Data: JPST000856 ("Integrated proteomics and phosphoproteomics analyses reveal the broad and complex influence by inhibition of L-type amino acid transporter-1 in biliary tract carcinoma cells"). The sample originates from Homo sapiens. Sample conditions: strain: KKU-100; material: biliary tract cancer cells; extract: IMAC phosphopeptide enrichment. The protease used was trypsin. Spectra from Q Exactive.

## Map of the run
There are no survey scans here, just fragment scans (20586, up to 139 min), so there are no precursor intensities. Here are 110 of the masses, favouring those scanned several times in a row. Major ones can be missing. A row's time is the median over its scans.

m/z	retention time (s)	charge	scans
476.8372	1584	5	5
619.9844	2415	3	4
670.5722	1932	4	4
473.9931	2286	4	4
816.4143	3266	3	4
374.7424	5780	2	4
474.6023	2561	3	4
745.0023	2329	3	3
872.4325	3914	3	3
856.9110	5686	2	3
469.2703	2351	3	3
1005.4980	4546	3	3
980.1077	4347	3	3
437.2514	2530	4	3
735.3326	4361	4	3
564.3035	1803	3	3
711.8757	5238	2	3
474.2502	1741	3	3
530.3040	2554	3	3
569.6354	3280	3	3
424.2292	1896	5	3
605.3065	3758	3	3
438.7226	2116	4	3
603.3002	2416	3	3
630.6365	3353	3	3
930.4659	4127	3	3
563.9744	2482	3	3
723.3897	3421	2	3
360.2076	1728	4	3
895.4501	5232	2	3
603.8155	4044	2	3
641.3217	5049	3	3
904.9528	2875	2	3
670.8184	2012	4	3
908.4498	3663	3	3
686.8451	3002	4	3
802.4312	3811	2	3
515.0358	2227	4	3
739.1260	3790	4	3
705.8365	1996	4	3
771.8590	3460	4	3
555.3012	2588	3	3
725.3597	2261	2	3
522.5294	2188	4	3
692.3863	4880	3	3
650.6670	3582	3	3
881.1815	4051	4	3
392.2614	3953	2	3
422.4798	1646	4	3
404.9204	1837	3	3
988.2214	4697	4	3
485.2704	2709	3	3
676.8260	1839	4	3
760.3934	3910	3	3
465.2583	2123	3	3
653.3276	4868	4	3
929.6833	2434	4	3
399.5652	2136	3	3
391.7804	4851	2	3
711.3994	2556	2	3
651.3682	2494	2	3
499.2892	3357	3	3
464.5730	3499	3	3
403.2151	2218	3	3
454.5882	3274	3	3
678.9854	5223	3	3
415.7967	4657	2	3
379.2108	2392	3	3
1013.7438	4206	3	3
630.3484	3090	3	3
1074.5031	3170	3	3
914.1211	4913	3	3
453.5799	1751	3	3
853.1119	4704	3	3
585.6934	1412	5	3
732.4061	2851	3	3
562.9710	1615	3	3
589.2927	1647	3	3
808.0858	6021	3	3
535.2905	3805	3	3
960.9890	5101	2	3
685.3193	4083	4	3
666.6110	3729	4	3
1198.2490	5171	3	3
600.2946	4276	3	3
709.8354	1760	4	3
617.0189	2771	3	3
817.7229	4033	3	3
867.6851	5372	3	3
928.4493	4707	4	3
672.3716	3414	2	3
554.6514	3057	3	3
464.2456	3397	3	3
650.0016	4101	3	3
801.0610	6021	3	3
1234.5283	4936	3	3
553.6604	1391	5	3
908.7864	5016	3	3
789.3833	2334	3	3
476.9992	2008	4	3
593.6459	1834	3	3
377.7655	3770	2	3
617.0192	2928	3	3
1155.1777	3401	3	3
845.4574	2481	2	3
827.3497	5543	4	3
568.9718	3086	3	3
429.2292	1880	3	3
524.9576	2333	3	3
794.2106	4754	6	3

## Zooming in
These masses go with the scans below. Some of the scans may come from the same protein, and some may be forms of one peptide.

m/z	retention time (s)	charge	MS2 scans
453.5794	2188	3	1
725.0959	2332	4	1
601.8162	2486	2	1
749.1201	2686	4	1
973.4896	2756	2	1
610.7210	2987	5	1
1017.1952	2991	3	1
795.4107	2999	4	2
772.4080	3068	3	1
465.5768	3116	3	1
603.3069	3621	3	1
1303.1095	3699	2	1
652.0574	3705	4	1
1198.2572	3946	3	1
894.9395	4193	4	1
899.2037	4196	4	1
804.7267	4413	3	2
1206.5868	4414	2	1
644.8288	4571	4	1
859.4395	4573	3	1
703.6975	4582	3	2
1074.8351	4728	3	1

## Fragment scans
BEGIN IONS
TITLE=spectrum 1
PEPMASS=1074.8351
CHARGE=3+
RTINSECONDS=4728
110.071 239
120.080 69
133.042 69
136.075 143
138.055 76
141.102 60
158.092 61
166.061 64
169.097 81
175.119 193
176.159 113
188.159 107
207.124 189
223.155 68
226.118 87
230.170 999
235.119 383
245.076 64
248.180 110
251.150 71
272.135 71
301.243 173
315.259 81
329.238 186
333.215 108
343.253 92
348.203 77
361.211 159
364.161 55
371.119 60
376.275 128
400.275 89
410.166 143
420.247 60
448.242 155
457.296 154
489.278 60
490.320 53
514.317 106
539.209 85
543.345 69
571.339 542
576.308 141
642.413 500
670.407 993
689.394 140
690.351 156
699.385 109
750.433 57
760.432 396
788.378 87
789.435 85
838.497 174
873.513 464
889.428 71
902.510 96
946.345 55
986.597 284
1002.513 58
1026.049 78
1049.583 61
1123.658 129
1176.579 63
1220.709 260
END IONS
Best hit: (+229.16)-VQGGVPAGS(+79.97)DEYEDEC(+57.02)PHLIALSSLNR - highly likely; else (+229.16)-VQGGVPAGSDEY(+79.97)EDEC(+57.02)PHLIALSSLNR - less likely
The peaks do not settle the modification site.
Protein: Serine/threonine-protein kinase RIO2 (RIOK2, Q9BVS4)
Interpreted peaks under the best match: 230.170 is cleaved tag, 670.407 is b5, 571.339 is b4, 642.413 is a5, 873.513 is y8, 760.432 is y7, 235.119 is internal-PH, 986.597 is y9, 1220.709 is y11, 110.071 is immonium H, 175.119 is y1, 207.124 is internal-PH-CO, 329.238 is b1, 838.497 is b7, 301.243 is a1, 457.296 is b2, 136.075 is immonium Y, 576.308 is y5, 689.394 is y6, 1123.658 is y10, 514.317 is b3, 226.118 is internal-PAG, 169.097 is internal-PA, 348.203 is internal-PHL, 251.150 is internal-HL, 272.135 is y2-NH3, 133.042 is immonium C(cam), 543.345 is a4, 223.155 is internal-HL-CO, 245.076 is internal-DE, 158.092 is y1-NH3, 141.102 is internal-PA-CO, 489.278 is y4, 750.433 is b6-NH3

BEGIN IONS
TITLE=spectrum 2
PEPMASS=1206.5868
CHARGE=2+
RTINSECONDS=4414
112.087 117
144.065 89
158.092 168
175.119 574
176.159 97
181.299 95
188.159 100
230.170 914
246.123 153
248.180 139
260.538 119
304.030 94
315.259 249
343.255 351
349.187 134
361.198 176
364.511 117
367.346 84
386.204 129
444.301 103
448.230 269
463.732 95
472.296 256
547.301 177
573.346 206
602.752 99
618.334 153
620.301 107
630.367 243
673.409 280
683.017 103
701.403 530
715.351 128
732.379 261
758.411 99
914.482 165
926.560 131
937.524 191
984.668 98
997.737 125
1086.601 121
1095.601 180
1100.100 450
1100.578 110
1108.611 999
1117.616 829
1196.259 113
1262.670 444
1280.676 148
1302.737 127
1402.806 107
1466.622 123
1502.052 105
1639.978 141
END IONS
Best hit: (+229.16)-LETGAPRPPAT(+79.97)VT(+79.97)NAVSWR - almost certain
Protein: AP-1 complex subunit mu-1 (AP1M1, Q9BXS5)
Interpreted peaks: 230.170 is cleaved tag, 175.119 is y1, 701.403 is b5, 343.255 is b1, 673.409 is a5, 448.230 is y3, 732.379 is y6, 472.296 is b2, 315.259 is a1, 630.367 is b4, 573.346 is b3, 937.524 is b7-NH3, 547.301 is y4, 361.198 is y2, 158.092 is y1-NH3, 914.482 is y8-H3PO4, 618.334 is y5, 715.351 is y6-NH3, 1302.737 is b11-H3PO4, 112.087 is immonium R-NH3, 444.301 is a2

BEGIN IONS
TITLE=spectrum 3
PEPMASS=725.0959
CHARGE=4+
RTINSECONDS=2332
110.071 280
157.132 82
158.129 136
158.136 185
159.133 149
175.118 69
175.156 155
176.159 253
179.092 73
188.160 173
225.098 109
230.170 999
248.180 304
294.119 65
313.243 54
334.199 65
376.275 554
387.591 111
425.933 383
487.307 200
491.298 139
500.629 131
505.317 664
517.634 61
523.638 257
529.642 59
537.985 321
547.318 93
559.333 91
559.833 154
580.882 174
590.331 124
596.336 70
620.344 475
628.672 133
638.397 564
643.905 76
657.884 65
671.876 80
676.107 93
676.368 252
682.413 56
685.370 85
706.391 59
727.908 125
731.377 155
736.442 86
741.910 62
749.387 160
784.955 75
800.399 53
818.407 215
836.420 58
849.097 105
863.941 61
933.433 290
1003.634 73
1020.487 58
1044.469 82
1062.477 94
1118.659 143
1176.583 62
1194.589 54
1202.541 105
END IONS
Best hit: (+229.16)-TK(+229.16)K(+229.16)DDSHS(+79.97)AEDS(+79.97)EDEK(+229.16) - more likely than not; else (+229.16)-TK(+229.16)K(+229.16)DDS(+79.97)HSAEDS(+79.97)EDEK(+229.16) - less likely
The peaks do not settle the modification site.
Protein: Nuclear ubiquitous casein and cyclin-dependent kinase substrate 1 (NUCKS1, Q9H1E3)
Interpreted peaks under the best match: 230.170 is cleaved tag, 505.317 is y2, 638.397 is b5²⁺, 376.275 is y1, 620.344 is y3, 425.933 is b5³⁺, 933.433 is y6-H3PO4, 110.071 is immonium H, 818.407 is y5-H3PO4, 487.307 is y2-H2O, 580.882 is b4²⁺, 749.387 is y4, 731.377 is y4-H2O, 500.629 is b7³⁺, 387.591 is b4³⁺, 225.098 is internal-SH, 1062.477 is y7-H3PO4, 784.955 is b8-H3PO4²⁺

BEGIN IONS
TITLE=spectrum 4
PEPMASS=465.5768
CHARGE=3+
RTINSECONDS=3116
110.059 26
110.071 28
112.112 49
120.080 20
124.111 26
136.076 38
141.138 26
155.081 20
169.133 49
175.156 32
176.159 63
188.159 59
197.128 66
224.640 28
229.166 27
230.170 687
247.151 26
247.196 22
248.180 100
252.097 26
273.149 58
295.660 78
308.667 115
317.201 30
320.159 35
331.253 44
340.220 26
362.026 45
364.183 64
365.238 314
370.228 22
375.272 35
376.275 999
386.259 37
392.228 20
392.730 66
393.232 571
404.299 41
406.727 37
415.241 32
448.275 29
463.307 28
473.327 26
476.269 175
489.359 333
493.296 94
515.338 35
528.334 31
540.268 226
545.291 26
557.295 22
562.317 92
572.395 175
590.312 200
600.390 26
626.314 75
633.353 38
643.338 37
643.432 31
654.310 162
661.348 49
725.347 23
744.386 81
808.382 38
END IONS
Best hit: (+229.16)-YM(+15.99)NAT(+79.97)LK(+229.16) - almost certain
Protein: BAR/IMD domain-containing adapter protein 2-like 1 (BAIAP2L1, Q9UHR4)
Interpreted peaks: 376.275 is y1, 230.170 is cleaved tag, 393.232 is b1, 489.359 is y2, 365.238 is a1, 540.268 is b2, 590.312 is b3-CH4SO, 572.395 is y3-H3PO4, 476.269 is b2-CH4SO, 654.310 is b3, 626.314 is a3, 661.348 is b4-CH4SO, 136.076 is immonium Y, 808.382 is b5-H3PO4, 643.432 is y4-H3PO4, 725.347 is b4

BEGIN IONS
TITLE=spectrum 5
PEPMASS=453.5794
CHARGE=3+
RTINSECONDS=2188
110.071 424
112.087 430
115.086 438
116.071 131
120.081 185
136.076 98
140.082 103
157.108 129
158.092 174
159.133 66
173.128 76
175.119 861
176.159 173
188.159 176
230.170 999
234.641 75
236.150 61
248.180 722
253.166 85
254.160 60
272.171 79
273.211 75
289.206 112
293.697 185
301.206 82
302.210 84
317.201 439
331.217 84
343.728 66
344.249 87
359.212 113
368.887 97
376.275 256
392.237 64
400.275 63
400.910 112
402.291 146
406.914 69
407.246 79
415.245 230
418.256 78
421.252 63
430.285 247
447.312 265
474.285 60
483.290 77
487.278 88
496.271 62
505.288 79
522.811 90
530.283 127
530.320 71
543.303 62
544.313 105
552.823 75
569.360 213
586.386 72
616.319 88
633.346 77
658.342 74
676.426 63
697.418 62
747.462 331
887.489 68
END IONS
Best hit: (+229.16)-SLRQS(+79.97)FRR - almost certain
Protein: LLGL scribble cell polarity complex component 2 (LLGL2, Q6P1M3) (or a close relative)
Interpreted peaks: 230.170 is cleaved tag, 175.119 is y1, 317.201 is b1, 112.087 is immonium R-NH3, 430.285 is b2, 569.360 is b3-NH3, 120.081 is immonium F, 293.697 is b3²⁺, 158.092 is y1-NH3, 402.291 is a2, 157.108 is y1-H2O, 289.206 is a1, 331.217 is y2, 586.386 is b3, 392.237 is b5-H3PO4²⁺, 697.418 is b4-NH3

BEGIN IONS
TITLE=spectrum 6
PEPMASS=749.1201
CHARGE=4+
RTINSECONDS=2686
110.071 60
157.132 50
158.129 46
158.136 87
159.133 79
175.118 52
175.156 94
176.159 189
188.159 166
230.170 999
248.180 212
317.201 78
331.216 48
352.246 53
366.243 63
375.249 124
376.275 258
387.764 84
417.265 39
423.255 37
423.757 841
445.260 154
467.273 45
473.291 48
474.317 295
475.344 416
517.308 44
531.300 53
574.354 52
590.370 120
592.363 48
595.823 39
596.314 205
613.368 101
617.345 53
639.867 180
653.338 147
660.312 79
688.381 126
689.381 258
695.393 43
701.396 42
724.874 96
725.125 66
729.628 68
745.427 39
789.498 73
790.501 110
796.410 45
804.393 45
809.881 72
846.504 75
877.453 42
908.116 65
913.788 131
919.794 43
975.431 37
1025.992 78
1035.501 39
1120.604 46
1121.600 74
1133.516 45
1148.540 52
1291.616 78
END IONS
Best hit: (+229.16)-SGK(+229.16)NSQEDS(+79.97)EDSEDK(+229.16)DVK(+229.16) - more likely than not; else (+229.16)-SGK(+229.16)NSQEDSEDS(+79.97)EDK(+229.16)DVK(+229.16) - less likely; else (+229.16)-SGK(+229.16)NS(+79.97)QEDSEDSEDK(+229.16)DVK(+229.16) - less likely
The peaks do not settle the modification site.
Protein: Nuclear ubiquitous casein and cyclin-dependent kinase substrate 1 (NUCKS1, Q9H1E3)
Interpreted peaks under the best match: 230.170 is cleaved tag, 475.344 is y2, 474.317 is y4²⁺, 376.275 is y1, 639.867 is y7²⁺, 688.381 is y8-H2O²⁺, 590.370 is y3, 1025.992 is y14-H3PO4²⁺, 317.201 is b1, 366.243 is b3²⁺, 796.410 is y10-H3PO4²⁺

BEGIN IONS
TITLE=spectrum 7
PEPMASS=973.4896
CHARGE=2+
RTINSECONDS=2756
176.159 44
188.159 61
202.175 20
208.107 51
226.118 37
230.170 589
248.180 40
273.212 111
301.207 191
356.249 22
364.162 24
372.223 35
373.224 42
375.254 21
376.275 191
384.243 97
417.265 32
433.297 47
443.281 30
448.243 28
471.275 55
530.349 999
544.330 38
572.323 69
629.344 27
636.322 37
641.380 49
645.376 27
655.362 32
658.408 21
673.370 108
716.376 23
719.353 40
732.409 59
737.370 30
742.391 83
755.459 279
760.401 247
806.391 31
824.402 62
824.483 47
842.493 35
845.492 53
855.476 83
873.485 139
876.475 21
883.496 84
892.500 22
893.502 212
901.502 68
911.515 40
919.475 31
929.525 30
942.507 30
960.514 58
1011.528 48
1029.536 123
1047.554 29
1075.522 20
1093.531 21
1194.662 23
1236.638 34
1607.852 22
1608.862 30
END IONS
Best hit: (+229.16)-AM(+15.99)STTSIS(+79.97)SPQPGK(+229.16) - about even; else (+229.16)-AM(+15.99)STTSISS(+79.97)PQPGK(+229.16) - less likely; else (+229.16)-AM(+15.99)STTS(+79.97)ISSPQPGK(+229.16) - less likely
The peaks do not settle the modification site.
Protein: Drebrin-like protein (DBNL, Q9UJU6)
Interpreted peaks under the best match: 530.349 is y3, 230.170 is cleaved tag, 755.459 is y5, 760.401 is b6-CH4SO, 301.207 is b1, 376.275 is y1, 873.485 is b7-CH4SO, 273.212 is a1, 673.370 is b5-CH4SO, 384.243 is b2-CH4SO, 572.323 is b4-CH4SO, 824.402 is b6, 471.275 is b3-CH4SO, 641.380 is y4-NH3, 433.297 is y2, 824.483 is y6-H2O, 911.515 is y7-H3PO4, 719.353 is b5-H2O, 636.322 is b4, 226.118 is internal-PQ, 842.493 is y6, 919.475 is b7-H2O, 806.391 is b6-H2O, 737.370 is b5, 448.243 is b2, 658.408 is y4, 1093.531 is b9-H3PO4

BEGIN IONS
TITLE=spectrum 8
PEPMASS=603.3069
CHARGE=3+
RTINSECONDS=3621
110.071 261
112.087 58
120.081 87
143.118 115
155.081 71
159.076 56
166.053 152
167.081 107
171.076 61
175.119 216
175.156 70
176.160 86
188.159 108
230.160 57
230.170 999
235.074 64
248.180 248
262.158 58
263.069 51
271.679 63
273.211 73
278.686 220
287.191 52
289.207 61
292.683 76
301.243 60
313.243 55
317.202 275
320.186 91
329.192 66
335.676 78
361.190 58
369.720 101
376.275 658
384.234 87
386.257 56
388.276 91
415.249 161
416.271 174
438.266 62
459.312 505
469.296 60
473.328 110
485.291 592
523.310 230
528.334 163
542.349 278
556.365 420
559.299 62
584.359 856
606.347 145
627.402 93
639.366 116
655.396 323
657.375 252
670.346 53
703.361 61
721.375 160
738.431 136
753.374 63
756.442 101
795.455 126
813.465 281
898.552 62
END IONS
Best hit: (+229.16)-SVS(+79.97)VATGLNM(+15.99)M(+15.99)K(+229.16) - almost certain
Protein: BAR/IMD domain-containing adapter protein 2-like 1 (BAIAP2L1, Q9UHR4)
Interpreted peaks: 230.170 is cleaved tag, 584.359 is b4-H3PO4, 376.275 is y1, 485.291 is b3-H3PO4, 459.312 is y2-CH4SO, 655.396 is b5-H3PO4, 813.465 is b7-H3PO4, 317.202 is b1, 523.310 is y2, 416.271 is b2, 606.347 is y3-CH4SO, 756.442 is b6-H3PO4, 388.276 is a2, 335.676 is y3²⁺, 753.374 is b5, 289.207 is a1, 262.158 is y2²⁺, 230.160 is y2-CH4SO²⁺, 670.346 is y3

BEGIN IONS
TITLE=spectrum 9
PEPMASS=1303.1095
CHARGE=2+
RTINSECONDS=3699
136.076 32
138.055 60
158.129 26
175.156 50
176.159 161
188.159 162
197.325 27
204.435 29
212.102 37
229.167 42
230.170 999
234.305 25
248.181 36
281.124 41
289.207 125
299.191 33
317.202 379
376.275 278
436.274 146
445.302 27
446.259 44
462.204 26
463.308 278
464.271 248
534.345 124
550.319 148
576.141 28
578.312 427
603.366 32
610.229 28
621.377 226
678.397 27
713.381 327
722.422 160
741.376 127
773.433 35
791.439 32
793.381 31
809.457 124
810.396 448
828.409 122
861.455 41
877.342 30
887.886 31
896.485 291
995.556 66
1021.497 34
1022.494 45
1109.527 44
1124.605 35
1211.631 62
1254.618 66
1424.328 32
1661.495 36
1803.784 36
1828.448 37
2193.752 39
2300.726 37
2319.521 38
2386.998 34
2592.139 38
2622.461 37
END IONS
Best hit: (+229.16)-SFNYSPNSS(+79.97)TSEVSSTSASK(+229.16) - less likely; else (+229.16)-SFNYSPNS(+79.97)STSEVSSTSASK(+229.16) - less likely; else (+229.16)-SFNYSPNSST(+79.97)SEVSSTSASK(+229.16) - less likely; else (+229.16)-SFNYS(+79.97)PNSSTSEVSSTSASK(+229.16) - less likely
The peaks do not settle the modification site.
Protein: Regulation of nuclear pre-mRNA domain-containing protein 2 (RPRD2, Q5VT52)
Interpreted peaks under the best match: 230.170 is cleaved tag, 810.396 is b5-H2O, 578.312 is b3, 317.202 is b1, 713.381 is a4, 896.485 is y7, 463.308 is y2, 376.275 is y1, 464.271 is b2, 621.377 is y4, 722.422 is y5, 550.319 is a3, 436.274 is a2, 741.376 is b4, 289.207 is a1, 534.345 is y3, 809.457 is y6, 828.409 is b5, 995.556 is y8, 1211.631 is y10, 446.259 is b2-H2O, 212.102 is internal-PN, 1124.605 is y9, 1021.497 is b7-H2O, 603.366 is y4-H2O, 791.439 is y6-H2O, 136.076 is immonium Y

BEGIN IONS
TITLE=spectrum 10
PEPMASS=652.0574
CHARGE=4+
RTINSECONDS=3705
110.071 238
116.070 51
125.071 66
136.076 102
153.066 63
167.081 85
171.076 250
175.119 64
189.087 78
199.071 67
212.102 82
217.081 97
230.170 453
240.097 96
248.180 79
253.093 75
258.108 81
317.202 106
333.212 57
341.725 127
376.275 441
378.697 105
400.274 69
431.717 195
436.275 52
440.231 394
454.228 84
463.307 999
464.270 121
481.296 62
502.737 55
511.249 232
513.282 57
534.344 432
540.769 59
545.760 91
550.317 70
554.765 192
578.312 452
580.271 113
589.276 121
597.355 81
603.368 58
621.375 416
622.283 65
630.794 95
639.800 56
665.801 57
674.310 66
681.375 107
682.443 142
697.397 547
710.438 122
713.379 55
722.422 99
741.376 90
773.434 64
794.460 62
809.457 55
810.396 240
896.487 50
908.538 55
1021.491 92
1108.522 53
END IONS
Best hit: (+229.16)-SFNYS(+79.97)PNSSTSEVSSTSASK(+229.16) - almost certain
Protein: Regulation of nuclear pre-mRNA domain-containing protein 2 (RPRD2, Q5VT52)
Interpreted peaks: 463.307 is y2, 230.170 is cleaved tag, 578.312 is b3, 376.275 is y1, 534.344 is y3, 621.375 is y4, 440.231 is y7-NH3²⁺, 171.076 is internal-ST-H2O, 810.396 is b5-H3PO4, 464.270 is b2, 317.202 is b1, 136.076 is immonium Y, 722.422 is y5, 217.081 is internal-SE, 1021.491 is b7-H3PO4, 741.376 is b4, 212.102 is internal-PN, 189.087 is internal-ST, 550.317 is a3, 199.071 is internal-SE-H2O, 603.368 is y4-H2O, 809.457 is y6, 713.379 is a4, 1108.522 is b8-H3PO4, 436.275 is a2, 896.487 is y7

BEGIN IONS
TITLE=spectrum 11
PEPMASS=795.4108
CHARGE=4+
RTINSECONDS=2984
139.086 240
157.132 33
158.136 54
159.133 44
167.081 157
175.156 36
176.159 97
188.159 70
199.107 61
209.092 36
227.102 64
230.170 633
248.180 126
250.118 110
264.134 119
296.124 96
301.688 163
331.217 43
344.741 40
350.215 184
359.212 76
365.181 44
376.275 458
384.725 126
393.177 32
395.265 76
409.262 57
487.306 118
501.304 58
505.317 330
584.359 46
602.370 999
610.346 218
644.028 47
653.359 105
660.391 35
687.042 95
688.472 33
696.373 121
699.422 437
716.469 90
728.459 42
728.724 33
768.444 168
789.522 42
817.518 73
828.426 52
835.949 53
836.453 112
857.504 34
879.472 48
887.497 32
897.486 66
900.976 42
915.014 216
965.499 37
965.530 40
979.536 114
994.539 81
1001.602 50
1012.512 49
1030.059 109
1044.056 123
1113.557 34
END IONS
Best hit: (+229.16)-EK(+229.16)TPSPK(+229.16)EEDEEPES(+79.97)PPEK(+229.16) - almost certain
Protein: Nuclear ubiquitous casein and cyclin-dependent kinase substrate 1 (NUCKS1, Q9H1E3)
Interpreted peaks: 602.370 is y3, 230.170 is cleaved tag, 376.275 is y1, 699.422 is y4, 505.317 is y2, 610.346 is b10³⁺, 915.014 is b10²⁺, 350.215 is y4²⁺, 768.444 is y5-H3PO4, 301.688 is y3²⁺, 384.725 is y5-H3PO4²⁺, 1044.056 is b12²⁺, 696.373 is b12³⁺, 487.306 is y2-H2O, 979.536 is b11²⁺, 653.359 is b11³⁺, 716.469 is b2, 994.539 is y7-H3PO4, 359.212 is b1, 817.518 is b3, 897.486 is y6-H3PO4, 227.102 is internal-EP, 199.107 is internal-TP, 501.304 is b5²⁺, 409.262 is b3²⁺, 828.426 is internal-PK(+229.16)EED, 1001.602 is b5, 584.359 is y3-H2O, 331.217 is a1, 728.459 is b7²⁺, 789.522 is a3, 209.092 is internal-EP-H2O, 857.504 is b9²⁺, 728.724 is b13³⁺, 688.472 is a2

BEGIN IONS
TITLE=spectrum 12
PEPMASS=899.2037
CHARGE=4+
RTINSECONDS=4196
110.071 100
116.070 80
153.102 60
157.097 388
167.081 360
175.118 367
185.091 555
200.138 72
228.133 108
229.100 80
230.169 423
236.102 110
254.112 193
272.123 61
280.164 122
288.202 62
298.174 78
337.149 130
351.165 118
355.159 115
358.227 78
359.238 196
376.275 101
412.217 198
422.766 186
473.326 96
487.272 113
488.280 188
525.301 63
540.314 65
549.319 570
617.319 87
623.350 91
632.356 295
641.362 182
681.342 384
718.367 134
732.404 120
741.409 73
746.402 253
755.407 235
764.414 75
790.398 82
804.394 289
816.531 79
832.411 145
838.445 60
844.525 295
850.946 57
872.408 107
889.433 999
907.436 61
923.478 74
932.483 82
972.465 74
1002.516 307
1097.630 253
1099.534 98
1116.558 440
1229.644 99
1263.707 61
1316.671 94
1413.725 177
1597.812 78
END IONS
Best hit: (+229.16)-QEK(+229.16)PSS(+79.97)PSPM(+15.99)PSSTPSPSLNLGNTEEAIR at M+1 - more likely than not; else (+229.16)-QEK(+229.16)PS(+79.97)SPSPM(+15.99)PSSTPSPSLNLGNTEEAIR at M+1 - less likely
The peaks do not settle the modification site.
Protein: Caveolae-associated protein 2 (CAVIN2, O95810)
Interpreted peaks under the best match: 889.433 is y8, 549.319 is b6-H3PO4²⁺, 185.091 is internal-PS, 1116.558 is y10, 230.169 is cleaved tag, 157.097 is internal-PS-CO, 681.342 is b8-H2O²⁺, 175.118 is y1, 167.081 is internal-PS-H2O, 1002.516 is y9, 844.525 is b3, 1097.630 is b6-H3PO4, 412.217 is internal-PSLN, 359.238 is y3, 254.112 is internal-PSS-H2O, 488.280 is y4, 422.766 is b3²⁺, 641.362 is b8-H3PO4²⁺, 1413.725 is y13, 832.411 is y7, 718.367 is y6, 280.164 is internal-PSL-H2O, 487.272 is b2, 228.133 is internal-LN, 872.408 is y8-NH3, 1229.644 is y11, 1099.534 is y10-NH3, 1316.671 is y12, 617.319 is y5, 790.398 is y15-H2O²⁺, 816.531 is a3, 298.174 is internal-PSL, 358.227 is b1, 1597.812 is y15, 200.138 is internal-LN-CO, 525.301 is internal-PSLNL, 288.202 is y2, 272.123 is internal-PSS

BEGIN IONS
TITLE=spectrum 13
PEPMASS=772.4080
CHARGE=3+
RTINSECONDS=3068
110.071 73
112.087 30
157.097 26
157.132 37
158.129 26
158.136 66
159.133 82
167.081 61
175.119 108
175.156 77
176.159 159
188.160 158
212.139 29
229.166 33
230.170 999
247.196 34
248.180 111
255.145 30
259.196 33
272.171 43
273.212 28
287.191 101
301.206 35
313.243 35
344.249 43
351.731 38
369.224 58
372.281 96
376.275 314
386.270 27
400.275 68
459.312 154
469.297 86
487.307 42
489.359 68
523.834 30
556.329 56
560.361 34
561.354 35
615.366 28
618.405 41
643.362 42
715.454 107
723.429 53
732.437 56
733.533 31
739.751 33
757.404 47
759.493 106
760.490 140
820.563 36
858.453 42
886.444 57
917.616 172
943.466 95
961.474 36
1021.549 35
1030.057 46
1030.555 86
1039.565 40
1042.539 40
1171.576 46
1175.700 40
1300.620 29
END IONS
Best hit: (+229.16)-GISS(+79.97)SNEGVEEPSK(+229.16)K(+229.16) - about even; else (+229.16)-GISSS(+79.97)NEGVEEPSK(+229.16)K(+229.16) - less likely; else (+229.16)-GIS(+79.97)SSNEGVEEPSK(+229.16)K(+229.16) - less likely
The peaks do not settle the modification site.
Protein: CDKN2A-interacting protein (CDKN2AIP, Q9NXV6)
Interpreted peaks under the best match: 230.170 is cleaved tag, 376.275 is y1, 917.616 is y4, 459.312 is y4²⁺, 287.191 is b1, 372.281 is a2, 943.466 is b8-H3PO4, 469.297 is b3-H2O, 400.275 is b2, 886.444 is b7-H3PO4, 556.329 is b4-H3PO4, 757.404 is b6-H3PO4, 1171.576 is b10-H3PO4, 643.362 is b5-H3PO4, 487.307 is b3, 1175.700 is y6, 1042.539 is b9-H3PO4, 961.474 is b14-H2O²⁺, 820.563 is y3, 259.196 is a1, 739.751 is precursor-H3PO4³⁺, 733.533 is y2, 523.834 is y5²⁺, 1300.620 is b11-H3PO4

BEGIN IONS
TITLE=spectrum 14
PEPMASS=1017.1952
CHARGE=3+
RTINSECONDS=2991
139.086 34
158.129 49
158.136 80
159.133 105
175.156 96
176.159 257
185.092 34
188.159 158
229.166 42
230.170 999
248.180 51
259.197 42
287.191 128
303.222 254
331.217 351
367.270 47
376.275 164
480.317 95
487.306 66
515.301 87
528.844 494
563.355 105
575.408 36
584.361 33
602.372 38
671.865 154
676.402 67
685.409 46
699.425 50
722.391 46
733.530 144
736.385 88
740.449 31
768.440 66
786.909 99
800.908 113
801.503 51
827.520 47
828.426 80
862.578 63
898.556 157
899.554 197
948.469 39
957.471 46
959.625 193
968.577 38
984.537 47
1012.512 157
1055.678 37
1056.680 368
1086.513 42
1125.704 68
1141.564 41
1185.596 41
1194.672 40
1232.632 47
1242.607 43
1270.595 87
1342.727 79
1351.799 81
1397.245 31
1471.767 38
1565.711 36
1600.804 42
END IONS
Best hit: (+229.16)-TPSPK(+229.16)EEDEEPES(+79.97)PPEK(+229.16)K(+229.16) - almost certain
Protein: Nuclear ubiquitous casein and cyclin-dependent kinase substrate 1 (NUCKS1, Q9H1E3)
Interpreted peaks: 230.170 is cleaved tag, 528.844 is y5²⁺, 1056.680 is y5, 331.217 is b1, 303.222 is a1, 959.625 is y4, 376.275 is y1, 671.865 is b8²⁺, 733.530 is y2, 800.908 is b10²⁺, 563.355 is y6-H3PO4²⁺, 480.317 is y4²⁺, 736.385 is b9²⁺, 515.301 is b3, 1351.799 is y8-H3PO4, 828.426 is internal-PK(+229.16)EED, 1342.727 is b8, 1125.704 is y6-H3PO4, 676.402 is y8-H3PO4²⁺, 487.306 is a3, 768.440 is internal-PSPK(+229.16)E, 862.578 is y3, 984.537 is precursor-H3PO4³⁺, 367.270 is y2²⁺, 957.471 is internal-PK(+229.16)EEDE, 1600.804 is b10, 948.469 is b13-H3PO4²⁺, 1471.767 is b9, 185.092 is internal-PS, 584.361 is internal-PK(+229.16)E

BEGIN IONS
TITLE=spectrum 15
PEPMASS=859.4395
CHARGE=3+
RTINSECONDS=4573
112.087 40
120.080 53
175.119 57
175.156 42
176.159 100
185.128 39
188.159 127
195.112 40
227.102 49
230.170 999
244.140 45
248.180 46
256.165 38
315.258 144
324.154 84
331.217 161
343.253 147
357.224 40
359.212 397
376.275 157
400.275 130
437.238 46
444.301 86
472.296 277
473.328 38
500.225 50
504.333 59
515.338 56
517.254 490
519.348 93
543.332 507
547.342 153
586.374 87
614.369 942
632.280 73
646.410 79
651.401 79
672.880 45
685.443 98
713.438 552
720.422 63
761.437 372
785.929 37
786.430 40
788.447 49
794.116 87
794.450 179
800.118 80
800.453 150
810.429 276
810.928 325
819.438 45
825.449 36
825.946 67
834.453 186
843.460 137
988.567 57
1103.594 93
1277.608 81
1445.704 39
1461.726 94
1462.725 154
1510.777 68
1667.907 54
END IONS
Best hit: (+229.16)-ELAAVPPELTGS(+79.97)RQS(+79.97)FQK(+229.16) - more likely than not; else (+229.16)-ELAAVPPELT(+79.97)GSRQS(+79.97)FQK(+229.16) - less likely
The peaks do not settle the modification site.
Protein: Segment polarity protein dishevelled homolog DVL-1 (DVL1, O14640) (or a close relative)
Interpreted peaks under the best match: 230.170 is cleaved tag, 614.369 is b4, 713.438 is b5, 543.332 is b3, 359.212 is b1, 472.296 is b2, 331.217 is a1, 376.275 is y1, 685.443 is a5, 586.374 is a4, 444.301 is a2, 324.154 is internal-PPE, 651.401 is y3, 720.422 is y4-H3PO4, 504.333 is y2, 515.338 is a3, 120.080 is immonium F, 437.238 is internal-PPEL, 112.087 is immonium R-NH3, 256.165 is internal-LAA

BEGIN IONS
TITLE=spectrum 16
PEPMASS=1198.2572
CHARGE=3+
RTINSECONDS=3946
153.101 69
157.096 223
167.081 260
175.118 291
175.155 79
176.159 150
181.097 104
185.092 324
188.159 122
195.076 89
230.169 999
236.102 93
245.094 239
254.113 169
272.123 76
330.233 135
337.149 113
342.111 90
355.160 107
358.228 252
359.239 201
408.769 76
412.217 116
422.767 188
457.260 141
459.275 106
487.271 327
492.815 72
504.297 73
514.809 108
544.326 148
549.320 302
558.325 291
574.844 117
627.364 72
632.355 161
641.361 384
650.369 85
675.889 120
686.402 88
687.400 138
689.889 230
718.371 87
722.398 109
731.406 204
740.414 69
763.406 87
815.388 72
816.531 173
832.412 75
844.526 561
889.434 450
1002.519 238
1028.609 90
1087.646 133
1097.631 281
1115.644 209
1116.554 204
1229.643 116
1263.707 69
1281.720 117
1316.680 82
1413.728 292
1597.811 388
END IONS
Best hit: (+229.16)-QEK(+229.16)PSSPS(+79.97)PM(+15.99)PSSTPSPSLNLGNTEEAIR - highly likely
Protein: Caveolae-associated protein 2 (CAVIN2, O95810)
Interpreted peaks: 230.169 is cleaved tag, 844.526 is b3, 889.434 is y8, 1597.811 is y15, 641.361 is b8-H3PO4²⁺, 487.271 is b2, 185.092 is internal-PS, 549.320 is b6-H2O²⁺, 1413.728 is y13, 175.118 is y1, 558.325 is b6²⁺, 1097.631 is b6-H2O, 167.081 is internal-PS-H2O, 358.228 is b1, 245.094 is internal-PM(+15.99), 1002.519 is y9, 689.889 is b9-H3PO4²⁺, 157.096 is internal-PS-CO, 1115.644 is b6, 1116.554 is y10, 359.239 is y3, 422.767 is b3²⁺, 816.531 is a3, 254.113 is internal-PSS-H2O, 330.233 is a1, 1087.646 is a6, 1281.720 is b8-H3PO4, 412.217 is internal-PSLN, 1229.643 is y11, 514.809 is b5²⁺, 459.275 is a2, 1028.609 is b5, 718.371 is y6, 763.406 is b10-H3PO4²⁺, 1316.680 is y12, 272.123 is internal-PSS, 832.412 is y7, 815.388 is y7-NH3

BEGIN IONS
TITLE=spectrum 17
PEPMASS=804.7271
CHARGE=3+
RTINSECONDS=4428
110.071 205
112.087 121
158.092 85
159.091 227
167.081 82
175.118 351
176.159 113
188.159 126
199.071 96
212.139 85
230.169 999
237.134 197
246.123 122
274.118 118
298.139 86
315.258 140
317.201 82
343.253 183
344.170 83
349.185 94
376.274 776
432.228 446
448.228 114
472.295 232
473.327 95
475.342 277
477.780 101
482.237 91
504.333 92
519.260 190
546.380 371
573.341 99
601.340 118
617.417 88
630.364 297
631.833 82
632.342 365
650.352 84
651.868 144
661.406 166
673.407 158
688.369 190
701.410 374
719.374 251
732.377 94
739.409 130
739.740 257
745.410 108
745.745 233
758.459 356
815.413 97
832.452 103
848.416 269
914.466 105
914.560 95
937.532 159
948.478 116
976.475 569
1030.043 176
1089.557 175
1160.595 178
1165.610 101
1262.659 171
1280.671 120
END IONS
The same neutral mass as scan 2, in a different charge state and at about the same time. Recurring here: that scan's b1, b2, b3, b4, y1, y3 and y6.
Best hit: (+229.16)-LETGAPRPPAT(+79.97)VT(+79.97)NAVSWR - almost certain
Protein: AP-1 complex subunit mu-1 (AP1M1, Q9BXS5)
Interpreted peaks: 230.169 is cleaved tag, 175.118 is y1, 630.364 is b4, 472.295 is b2, 159.091 is immonium W, 343.253 is b1, 937.532 is b7-NH3, 651.868 is b11-H3PO4²⁺, 315.258 is a1, 112.087 is immonium R-NH3, 601.340 is b10-H2O²⁺, 448.228 is y3, 477.780 is b7²⁺, 573.341 is b3, 815.413 is y7-H3PO4, 732.377 is y6, 158.092 is y1-NH3, 344.170 is y2-NH3

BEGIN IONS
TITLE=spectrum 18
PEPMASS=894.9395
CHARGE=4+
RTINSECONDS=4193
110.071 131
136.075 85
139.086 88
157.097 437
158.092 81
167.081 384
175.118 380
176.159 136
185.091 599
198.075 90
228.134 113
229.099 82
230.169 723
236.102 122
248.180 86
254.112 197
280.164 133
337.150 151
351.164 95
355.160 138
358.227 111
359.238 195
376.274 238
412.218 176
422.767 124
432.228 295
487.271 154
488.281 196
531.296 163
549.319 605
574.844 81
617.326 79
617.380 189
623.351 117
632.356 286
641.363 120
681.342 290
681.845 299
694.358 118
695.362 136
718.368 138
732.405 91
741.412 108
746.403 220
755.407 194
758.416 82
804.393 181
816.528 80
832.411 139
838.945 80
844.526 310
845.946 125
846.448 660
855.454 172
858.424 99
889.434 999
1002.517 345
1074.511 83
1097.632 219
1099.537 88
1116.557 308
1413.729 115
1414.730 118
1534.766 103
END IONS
Relative to scan 16, the neutral mass is about 16.02 Da lighter. Shared peaks include scan 16's y1, y3, y6, y7, y8, y9, y10 and y13.
Best hit: (+229.16)-QEK(+229.16)PSS(+79.97)PSPMPSSTPSPSLNLGNTEEAIR - more likely than not; else (+229.16)-QEK(+229.16)PS(+79.97)SPSPMPSSTPSPSLNLGNTEEAIR - less likely
The peaks do not settle the modification site.
Protein: Caveolae-associated protein 2 (CAVIN2, O95810)
Interpreted peaks under the best match: 889.434 is y8, 230.169 is cleaved tag, 549.319 is b6-H3PO4²⁺, 185.091 is internal-PS, 157.097 is internal-PS-CO, 167.081 is internal-PS-H2O, 175.118 is y1, 1002.517 is y9, 844.526 is b3, 1116.557 is y10, 681.845 is b8-H2O²⁺+i, 681.342 is b8-H2O²⁺, 1097.632 is b6-H3PO4, 488.281 is y4, 359.238 is y3, 755.407 is b10-H3PO4²⁺, 804.393 is b10²⁺, 412.218 is internal-PSLN, 487.271 is b2, 832.411 is y7, 718.368 is y6, 422.767 is b3²⁺, 641.363 is b8-H3PO4²⁺, 1414.730 is y13+i, 1413.729 is y13, 228.134 is internal-LN, 358.227 is b1, 1099.537 is y21²⁺, 229.099 is internal-PM, 158.092 is y1-NH3, 816.528 is a3, 617.326 is y5

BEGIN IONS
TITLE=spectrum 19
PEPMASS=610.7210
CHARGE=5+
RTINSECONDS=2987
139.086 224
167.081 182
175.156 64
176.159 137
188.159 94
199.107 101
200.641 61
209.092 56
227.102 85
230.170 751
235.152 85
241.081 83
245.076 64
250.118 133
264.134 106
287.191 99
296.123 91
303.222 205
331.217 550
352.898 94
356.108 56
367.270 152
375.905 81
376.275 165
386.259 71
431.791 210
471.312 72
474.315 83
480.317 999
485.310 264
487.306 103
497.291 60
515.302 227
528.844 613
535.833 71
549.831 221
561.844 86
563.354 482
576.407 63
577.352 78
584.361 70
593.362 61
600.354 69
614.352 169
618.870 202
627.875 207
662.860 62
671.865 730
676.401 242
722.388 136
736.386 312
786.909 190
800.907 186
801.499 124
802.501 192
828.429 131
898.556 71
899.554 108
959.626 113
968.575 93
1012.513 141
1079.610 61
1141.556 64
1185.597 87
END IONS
Same neutral mass as scan 14, in a different charge state and at about the same time. Recurring here: scan 14's b8²⁺, b9²⁺, b10²⁺, y1, y2²⁺, y4, y4²⁺ and y5²⁺.
Best hit: (+229.16)-TPSPK(+229.16)EEDEEPES(+79.97)PPEK(+229.16)K(+229.16) - almost certain
Protein: Nuclear ubiquitous casein and cyclin-dependent kinase substrate 1 (NUCKS1, Q9H1E3)
Interpreted peaks: 480.317 is y4²⁺, 230.170 is cleaved tag, 671.865 is b8²⁺, 528.844 is y5²⁺, 331.217 is b1, 563.354 is y6-H3PO4²⁺, 736.386 is b9²⁺, 485.310 is b5²⁺, 676.401 is y8-H3PO4²⁺, 515.302 is b3, 549.831 is b6²⁺, 431.791 is y3²⁺, 627.875 is y7-H3PO4²⁺, 303.222 is a1, 800.907 is b10²⁺, 614.352 is b7²⁺, 376.275 is y1, 367.270 is y2²⁺, 828.429 is internal-PK(+229.16)EED, 959.626 is y4, 487.306 is a3, 199.107 is internal-EP-CO, 352.898 is y5³⁺, 227.102 is internal-EP, 471.312 is y4-H2O²⁺, 584.361 is internal-PK(+229.16)E, 245.076 is internal-ED, 662.860 is b8-H2O²⁺, 497.291 is b3-H2O, 209.092 is internal-EP-H2O

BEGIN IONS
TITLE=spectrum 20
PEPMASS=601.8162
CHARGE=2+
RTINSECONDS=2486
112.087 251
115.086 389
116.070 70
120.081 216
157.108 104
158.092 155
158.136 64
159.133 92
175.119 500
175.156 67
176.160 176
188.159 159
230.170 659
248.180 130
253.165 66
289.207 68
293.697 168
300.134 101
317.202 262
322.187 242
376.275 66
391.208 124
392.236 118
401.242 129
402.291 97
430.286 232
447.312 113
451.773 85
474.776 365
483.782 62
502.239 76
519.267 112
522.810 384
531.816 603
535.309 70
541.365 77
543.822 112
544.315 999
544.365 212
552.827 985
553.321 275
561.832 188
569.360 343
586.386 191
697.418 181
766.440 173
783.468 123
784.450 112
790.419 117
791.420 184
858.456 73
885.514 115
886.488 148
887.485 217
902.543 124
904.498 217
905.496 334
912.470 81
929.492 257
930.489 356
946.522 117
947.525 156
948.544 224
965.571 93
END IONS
Compared with scan 5, the neutral mass is about 156.10 Da lighter. Recurring here: that scan's b1, b2, b3 and y1.
Best hit: (+229.16)-SLRQS(+79.97)FR - almost certain
Protein: LLGL scribble cell polarity complex component 2 (LLGL2, Q6P1M3) (or a close relative)
Interpreted peaks: 552.827 is precursor-H3PO4²⁺, 230.170 is cleaved tag, 175.119 is y1, 569.360 is b3-NH3, 317.202 is b1, 112.087 is immonium R-NH3, 322.187 is y2, 430.286 is b2, 120.081 is immonium F, 586.386 is b3, 697.418 is b4-NH3, 158.092 is y1-NH3, 391.208 is y3-H3PO4, 783.468 is b5-H3PO4, 392.236 is b5-H3PO4²⁺, 519.267 is y4-H3PO4, 157.108 is y1-H2O, 402.291 is a2, 289.207 is a1

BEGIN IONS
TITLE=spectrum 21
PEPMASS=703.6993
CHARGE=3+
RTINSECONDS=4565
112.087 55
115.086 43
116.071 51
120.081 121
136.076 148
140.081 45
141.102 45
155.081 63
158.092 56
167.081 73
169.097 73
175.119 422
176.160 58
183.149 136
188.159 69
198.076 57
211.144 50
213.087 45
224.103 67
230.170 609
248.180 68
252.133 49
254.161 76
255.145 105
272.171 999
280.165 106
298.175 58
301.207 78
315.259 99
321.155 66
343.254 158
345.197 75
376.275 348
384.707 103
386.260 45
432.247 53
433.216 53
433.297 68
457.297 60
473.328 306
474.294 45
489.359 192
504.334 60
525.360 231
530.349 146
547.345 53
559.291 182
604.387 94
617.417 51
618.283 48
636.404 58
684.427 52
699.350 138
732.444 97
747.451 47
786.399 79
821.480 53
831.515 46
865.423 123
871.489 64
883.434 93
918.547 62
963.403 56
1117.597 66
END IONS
Best hit: (+229.16)-DVDAS(+79.97)PSPLSVQDLK(+229.16) - highly likely; else (+229.16)-DVDASPS(+79.97)PLSVQDLK(+229.16) - less likely
The peaks do not settle the modification site.
Protein: SURP and G-patch domain-containing protein 1 (SUGP1, Q8IWZ8)
Interpreted peaks under the best match: 230.170 is cleaved tag, 376.275 is y1, 489.359 is y2, 559.291 is b3, 699.350 is b5-H3PO4, 732.444 is y4, 604.387 is y3, 883.434 is b7-H3PO4, 345.197 is b1, 918.547 is y6, 963.403 is b7-H2O, 831.515 is y5

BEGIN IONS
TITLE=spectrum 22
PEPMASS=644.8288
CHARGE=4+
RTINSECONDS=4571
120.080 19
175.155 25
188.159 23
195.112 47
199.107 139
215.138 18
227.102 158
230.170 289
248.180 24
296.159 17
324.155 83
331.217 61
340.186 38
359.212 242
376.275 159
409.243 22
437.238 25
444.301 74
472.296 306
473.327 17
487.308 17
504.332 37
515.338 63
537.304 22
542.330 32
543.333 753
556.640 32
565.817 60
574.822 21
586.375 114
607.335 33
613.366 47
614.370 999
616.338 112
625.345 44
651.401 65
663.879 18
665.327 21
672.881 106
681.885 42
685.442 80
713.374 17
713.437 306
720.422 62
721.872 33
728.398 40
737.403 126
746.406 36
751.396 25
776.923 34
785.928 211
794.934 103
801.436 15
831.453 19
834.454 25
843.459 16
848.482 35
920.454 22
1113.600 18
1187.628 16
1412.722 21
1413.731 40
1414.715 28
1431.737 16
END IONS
Best hit: (+229.16)-ELAAVPPELT(+79.97)GSRQS(+79.97)FQK(+229.16) - more likely than not; else (+229.16)-ELAAVPPELT(+79.97)GS(+79.97)RQSFQK(+229.16) - less likely; else (+229.16)-ELAAVPPELTGS(+79.97)RQS(+79.97)FQK(+229.16) - less likely
The peaks do not settle the modification site.
Protein: Segment polarity protein dishevelled homolog DVL-1 (DVL1, O14640) (or a close relative)
Interpreted peaks under the best match: 614.370 is b4, 543.333 is b3, 472.296 is b2, 713.437 is b5, 230.170 is cleaved tag, 359.212 is b1, 376.275 is y1, 227.102 is internal-PE, 199.107 is internal-PE-CO, 586.375 is a4, 324.155 is internal-PPE, 685.442 is a5, 444.301 is a2, 651.401 is y3, 515.338 is a3, 720.422 is y4-H3PO4, 331.217 is a1, 195.112 is internal-PP, 340.186 is internal-PEL, 504.332 is y2, 848.482 is y5-H3PO4, 721.872 is y10-H3PO4²⁺, 437.238 is internal-PPEL, 574.822 is y8-H3PO4²⁺, 665.327 is y9-H3PO4²⁺, 120.080 is immonium F, 487.308 is y2-NH3

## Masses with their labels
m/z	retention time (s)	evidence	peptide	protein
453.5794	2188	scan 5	(+229.16)-SLRQS(+79.97)FRR	LLGL2 (or a close relative)
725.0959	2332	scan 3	(+229.16)-TK(+229.16)K(+229.16)DDSHS(+79.97)AEDS(+79.97)EDEK(+229.16) (site uncertain)	NUCKS1
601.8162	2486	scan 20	(+229.16)-SLRQS(+79.97)FR	LLGL2 (or a close relative)
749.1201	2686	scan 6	(+229.16)-SGK(+229.16)NSQEDS(+79.97)EDSEDK(+229.16)DVK(+229.16) (site uncertain)	NUCKS1
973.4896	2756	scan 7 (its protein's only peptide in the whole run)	(+229.16)-AM(+15.99)STTSIS(+79.97)SPQPGK(+229.16) (site uncertain)	DBNL (rests on one peptide)
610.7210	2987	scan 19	(+229.16)-TPSPK(+229.16)EEDEEPES(+79.97)PPEK(+229.16)K(+229.16)	NUCKS1
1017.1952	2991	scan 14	(+229.16)-TPSPK(+229.16)EEDEEPES(+79.97)PPEK(+229.16)K(+229.16)	NUCKS1
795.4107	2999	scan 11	(+229.16)-EK(+229.16)TPSPK(+229.16)EEDEEPES(+79.97)PPEK(+229.16)	NUCKS1
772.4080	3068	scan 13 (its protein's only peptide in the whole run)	(+229.16)-GISS(+79.97)SNEGVEEPSK(+229.16)K(+229.16) (site uncertain)	CDKN2AIP (rests on one peptide)
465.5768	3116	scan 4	(+229.16)-YM(+15.99)NAT(+79.97)LK(+229.16)	BAIAP2L1
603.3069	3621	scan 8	(+229.16)-SVS(+79.97)VATGLNM(+15.99)M(+15.99)K(+229.16)	BAIAP2L1
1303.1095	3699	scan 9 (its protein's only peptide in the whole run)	(+229.16)-SFNYSPNSS(+79.97)TSEVSSTSASK(+229.16) (site uncertain)	RPRD2 (rests on one peptide)
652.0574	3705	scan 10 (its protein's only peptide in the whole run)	(+229.16)-SFNYS(+79.97)PNSSTSEVSSTSASK(+229.16)	RPRD2 (rests on one peptide)
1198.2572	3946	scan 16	(+229.16)-QEK(+229.16)PSSPS(+79.97)PM(+15.99)PSSTPSPSLNLGNTEEAIR	CAVIN2
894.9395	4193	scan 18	(+229.16)-QEK(+229.16)PSS(+79.97)PSPMPSSTPSPSLNLGNTEEAIR (site uncertain)	CAVIN2
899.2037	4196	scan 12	(+229.16)-QEK(+229.16)PSS(+79.97)PSPM(+15.99)PSSTPSPSLNLGNTEEAIR at M+1 (site uncertain)	CAVIN2
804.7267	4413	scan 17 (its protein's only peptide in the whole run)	(+229.16)-LETGAPRPPAT(+79.97)VT(+79.97)NAVSWR	AP1M1 (rests on one peptide)
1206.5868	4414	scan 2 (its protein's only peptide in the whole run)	(+229.16)-LETGAPRPPAT(+79.97)VT(+79.97)NAVSWR	AP1M1 (rests on one peptide)
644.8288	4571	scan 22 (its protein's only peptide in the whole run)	(+229.16)-ELAAVPPELT(+79.97)GSRQS(+79.97)FQK(+229.16) (site uncertain)	DVL1 (or a close relative) (rests on one peptide)
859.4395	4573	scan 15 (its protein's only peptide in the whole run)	(+229.16)-ELAAVPPELTGS(+79.97)RQS(+79.97)FQK(+229.16) (site uncertain)	DVL1 (or a close relative) (rests on one peptide)
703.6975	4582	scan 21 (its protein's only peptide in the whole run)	(+229.16)-DVDAS(+79.97)PSPLSVQDLK(+229.16) (site uncertain)	SUGP1 (rests on one peptide)
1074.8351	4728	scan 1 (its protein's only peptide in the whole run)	(+229.16)-VQGGVPAGS(+79.97)DEYEDEC(+57.02)PHLIALSSLNR (site uncertain)	RIOK2 (rests on one peptide)

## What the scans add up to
- Scans 3, 6, 11, 14 and 19: 4 peptides of Nuclear ubiquitous casein and cyclin-dependent kinase substrate 1 (NUCKS1, Q9H1E3). These scans cover residues 50-83 and 200-219 of its 243 residues.
- Scans 4 and 8: 2 peptides of BAR/IMD domain-containing adapter protein 2-like 1 (BAIAP2L1, Q9UHR4). These scans cover residues 114-120 and 329-340 of its 511 residues.
- Scans 5 and 20: 2 peptides of LLGL scribble cell polarity complex component 2 (LLGL2, Q6P1M3). These scans cover residues 649-656 of its 1020 residues. Each could also come from a close relative.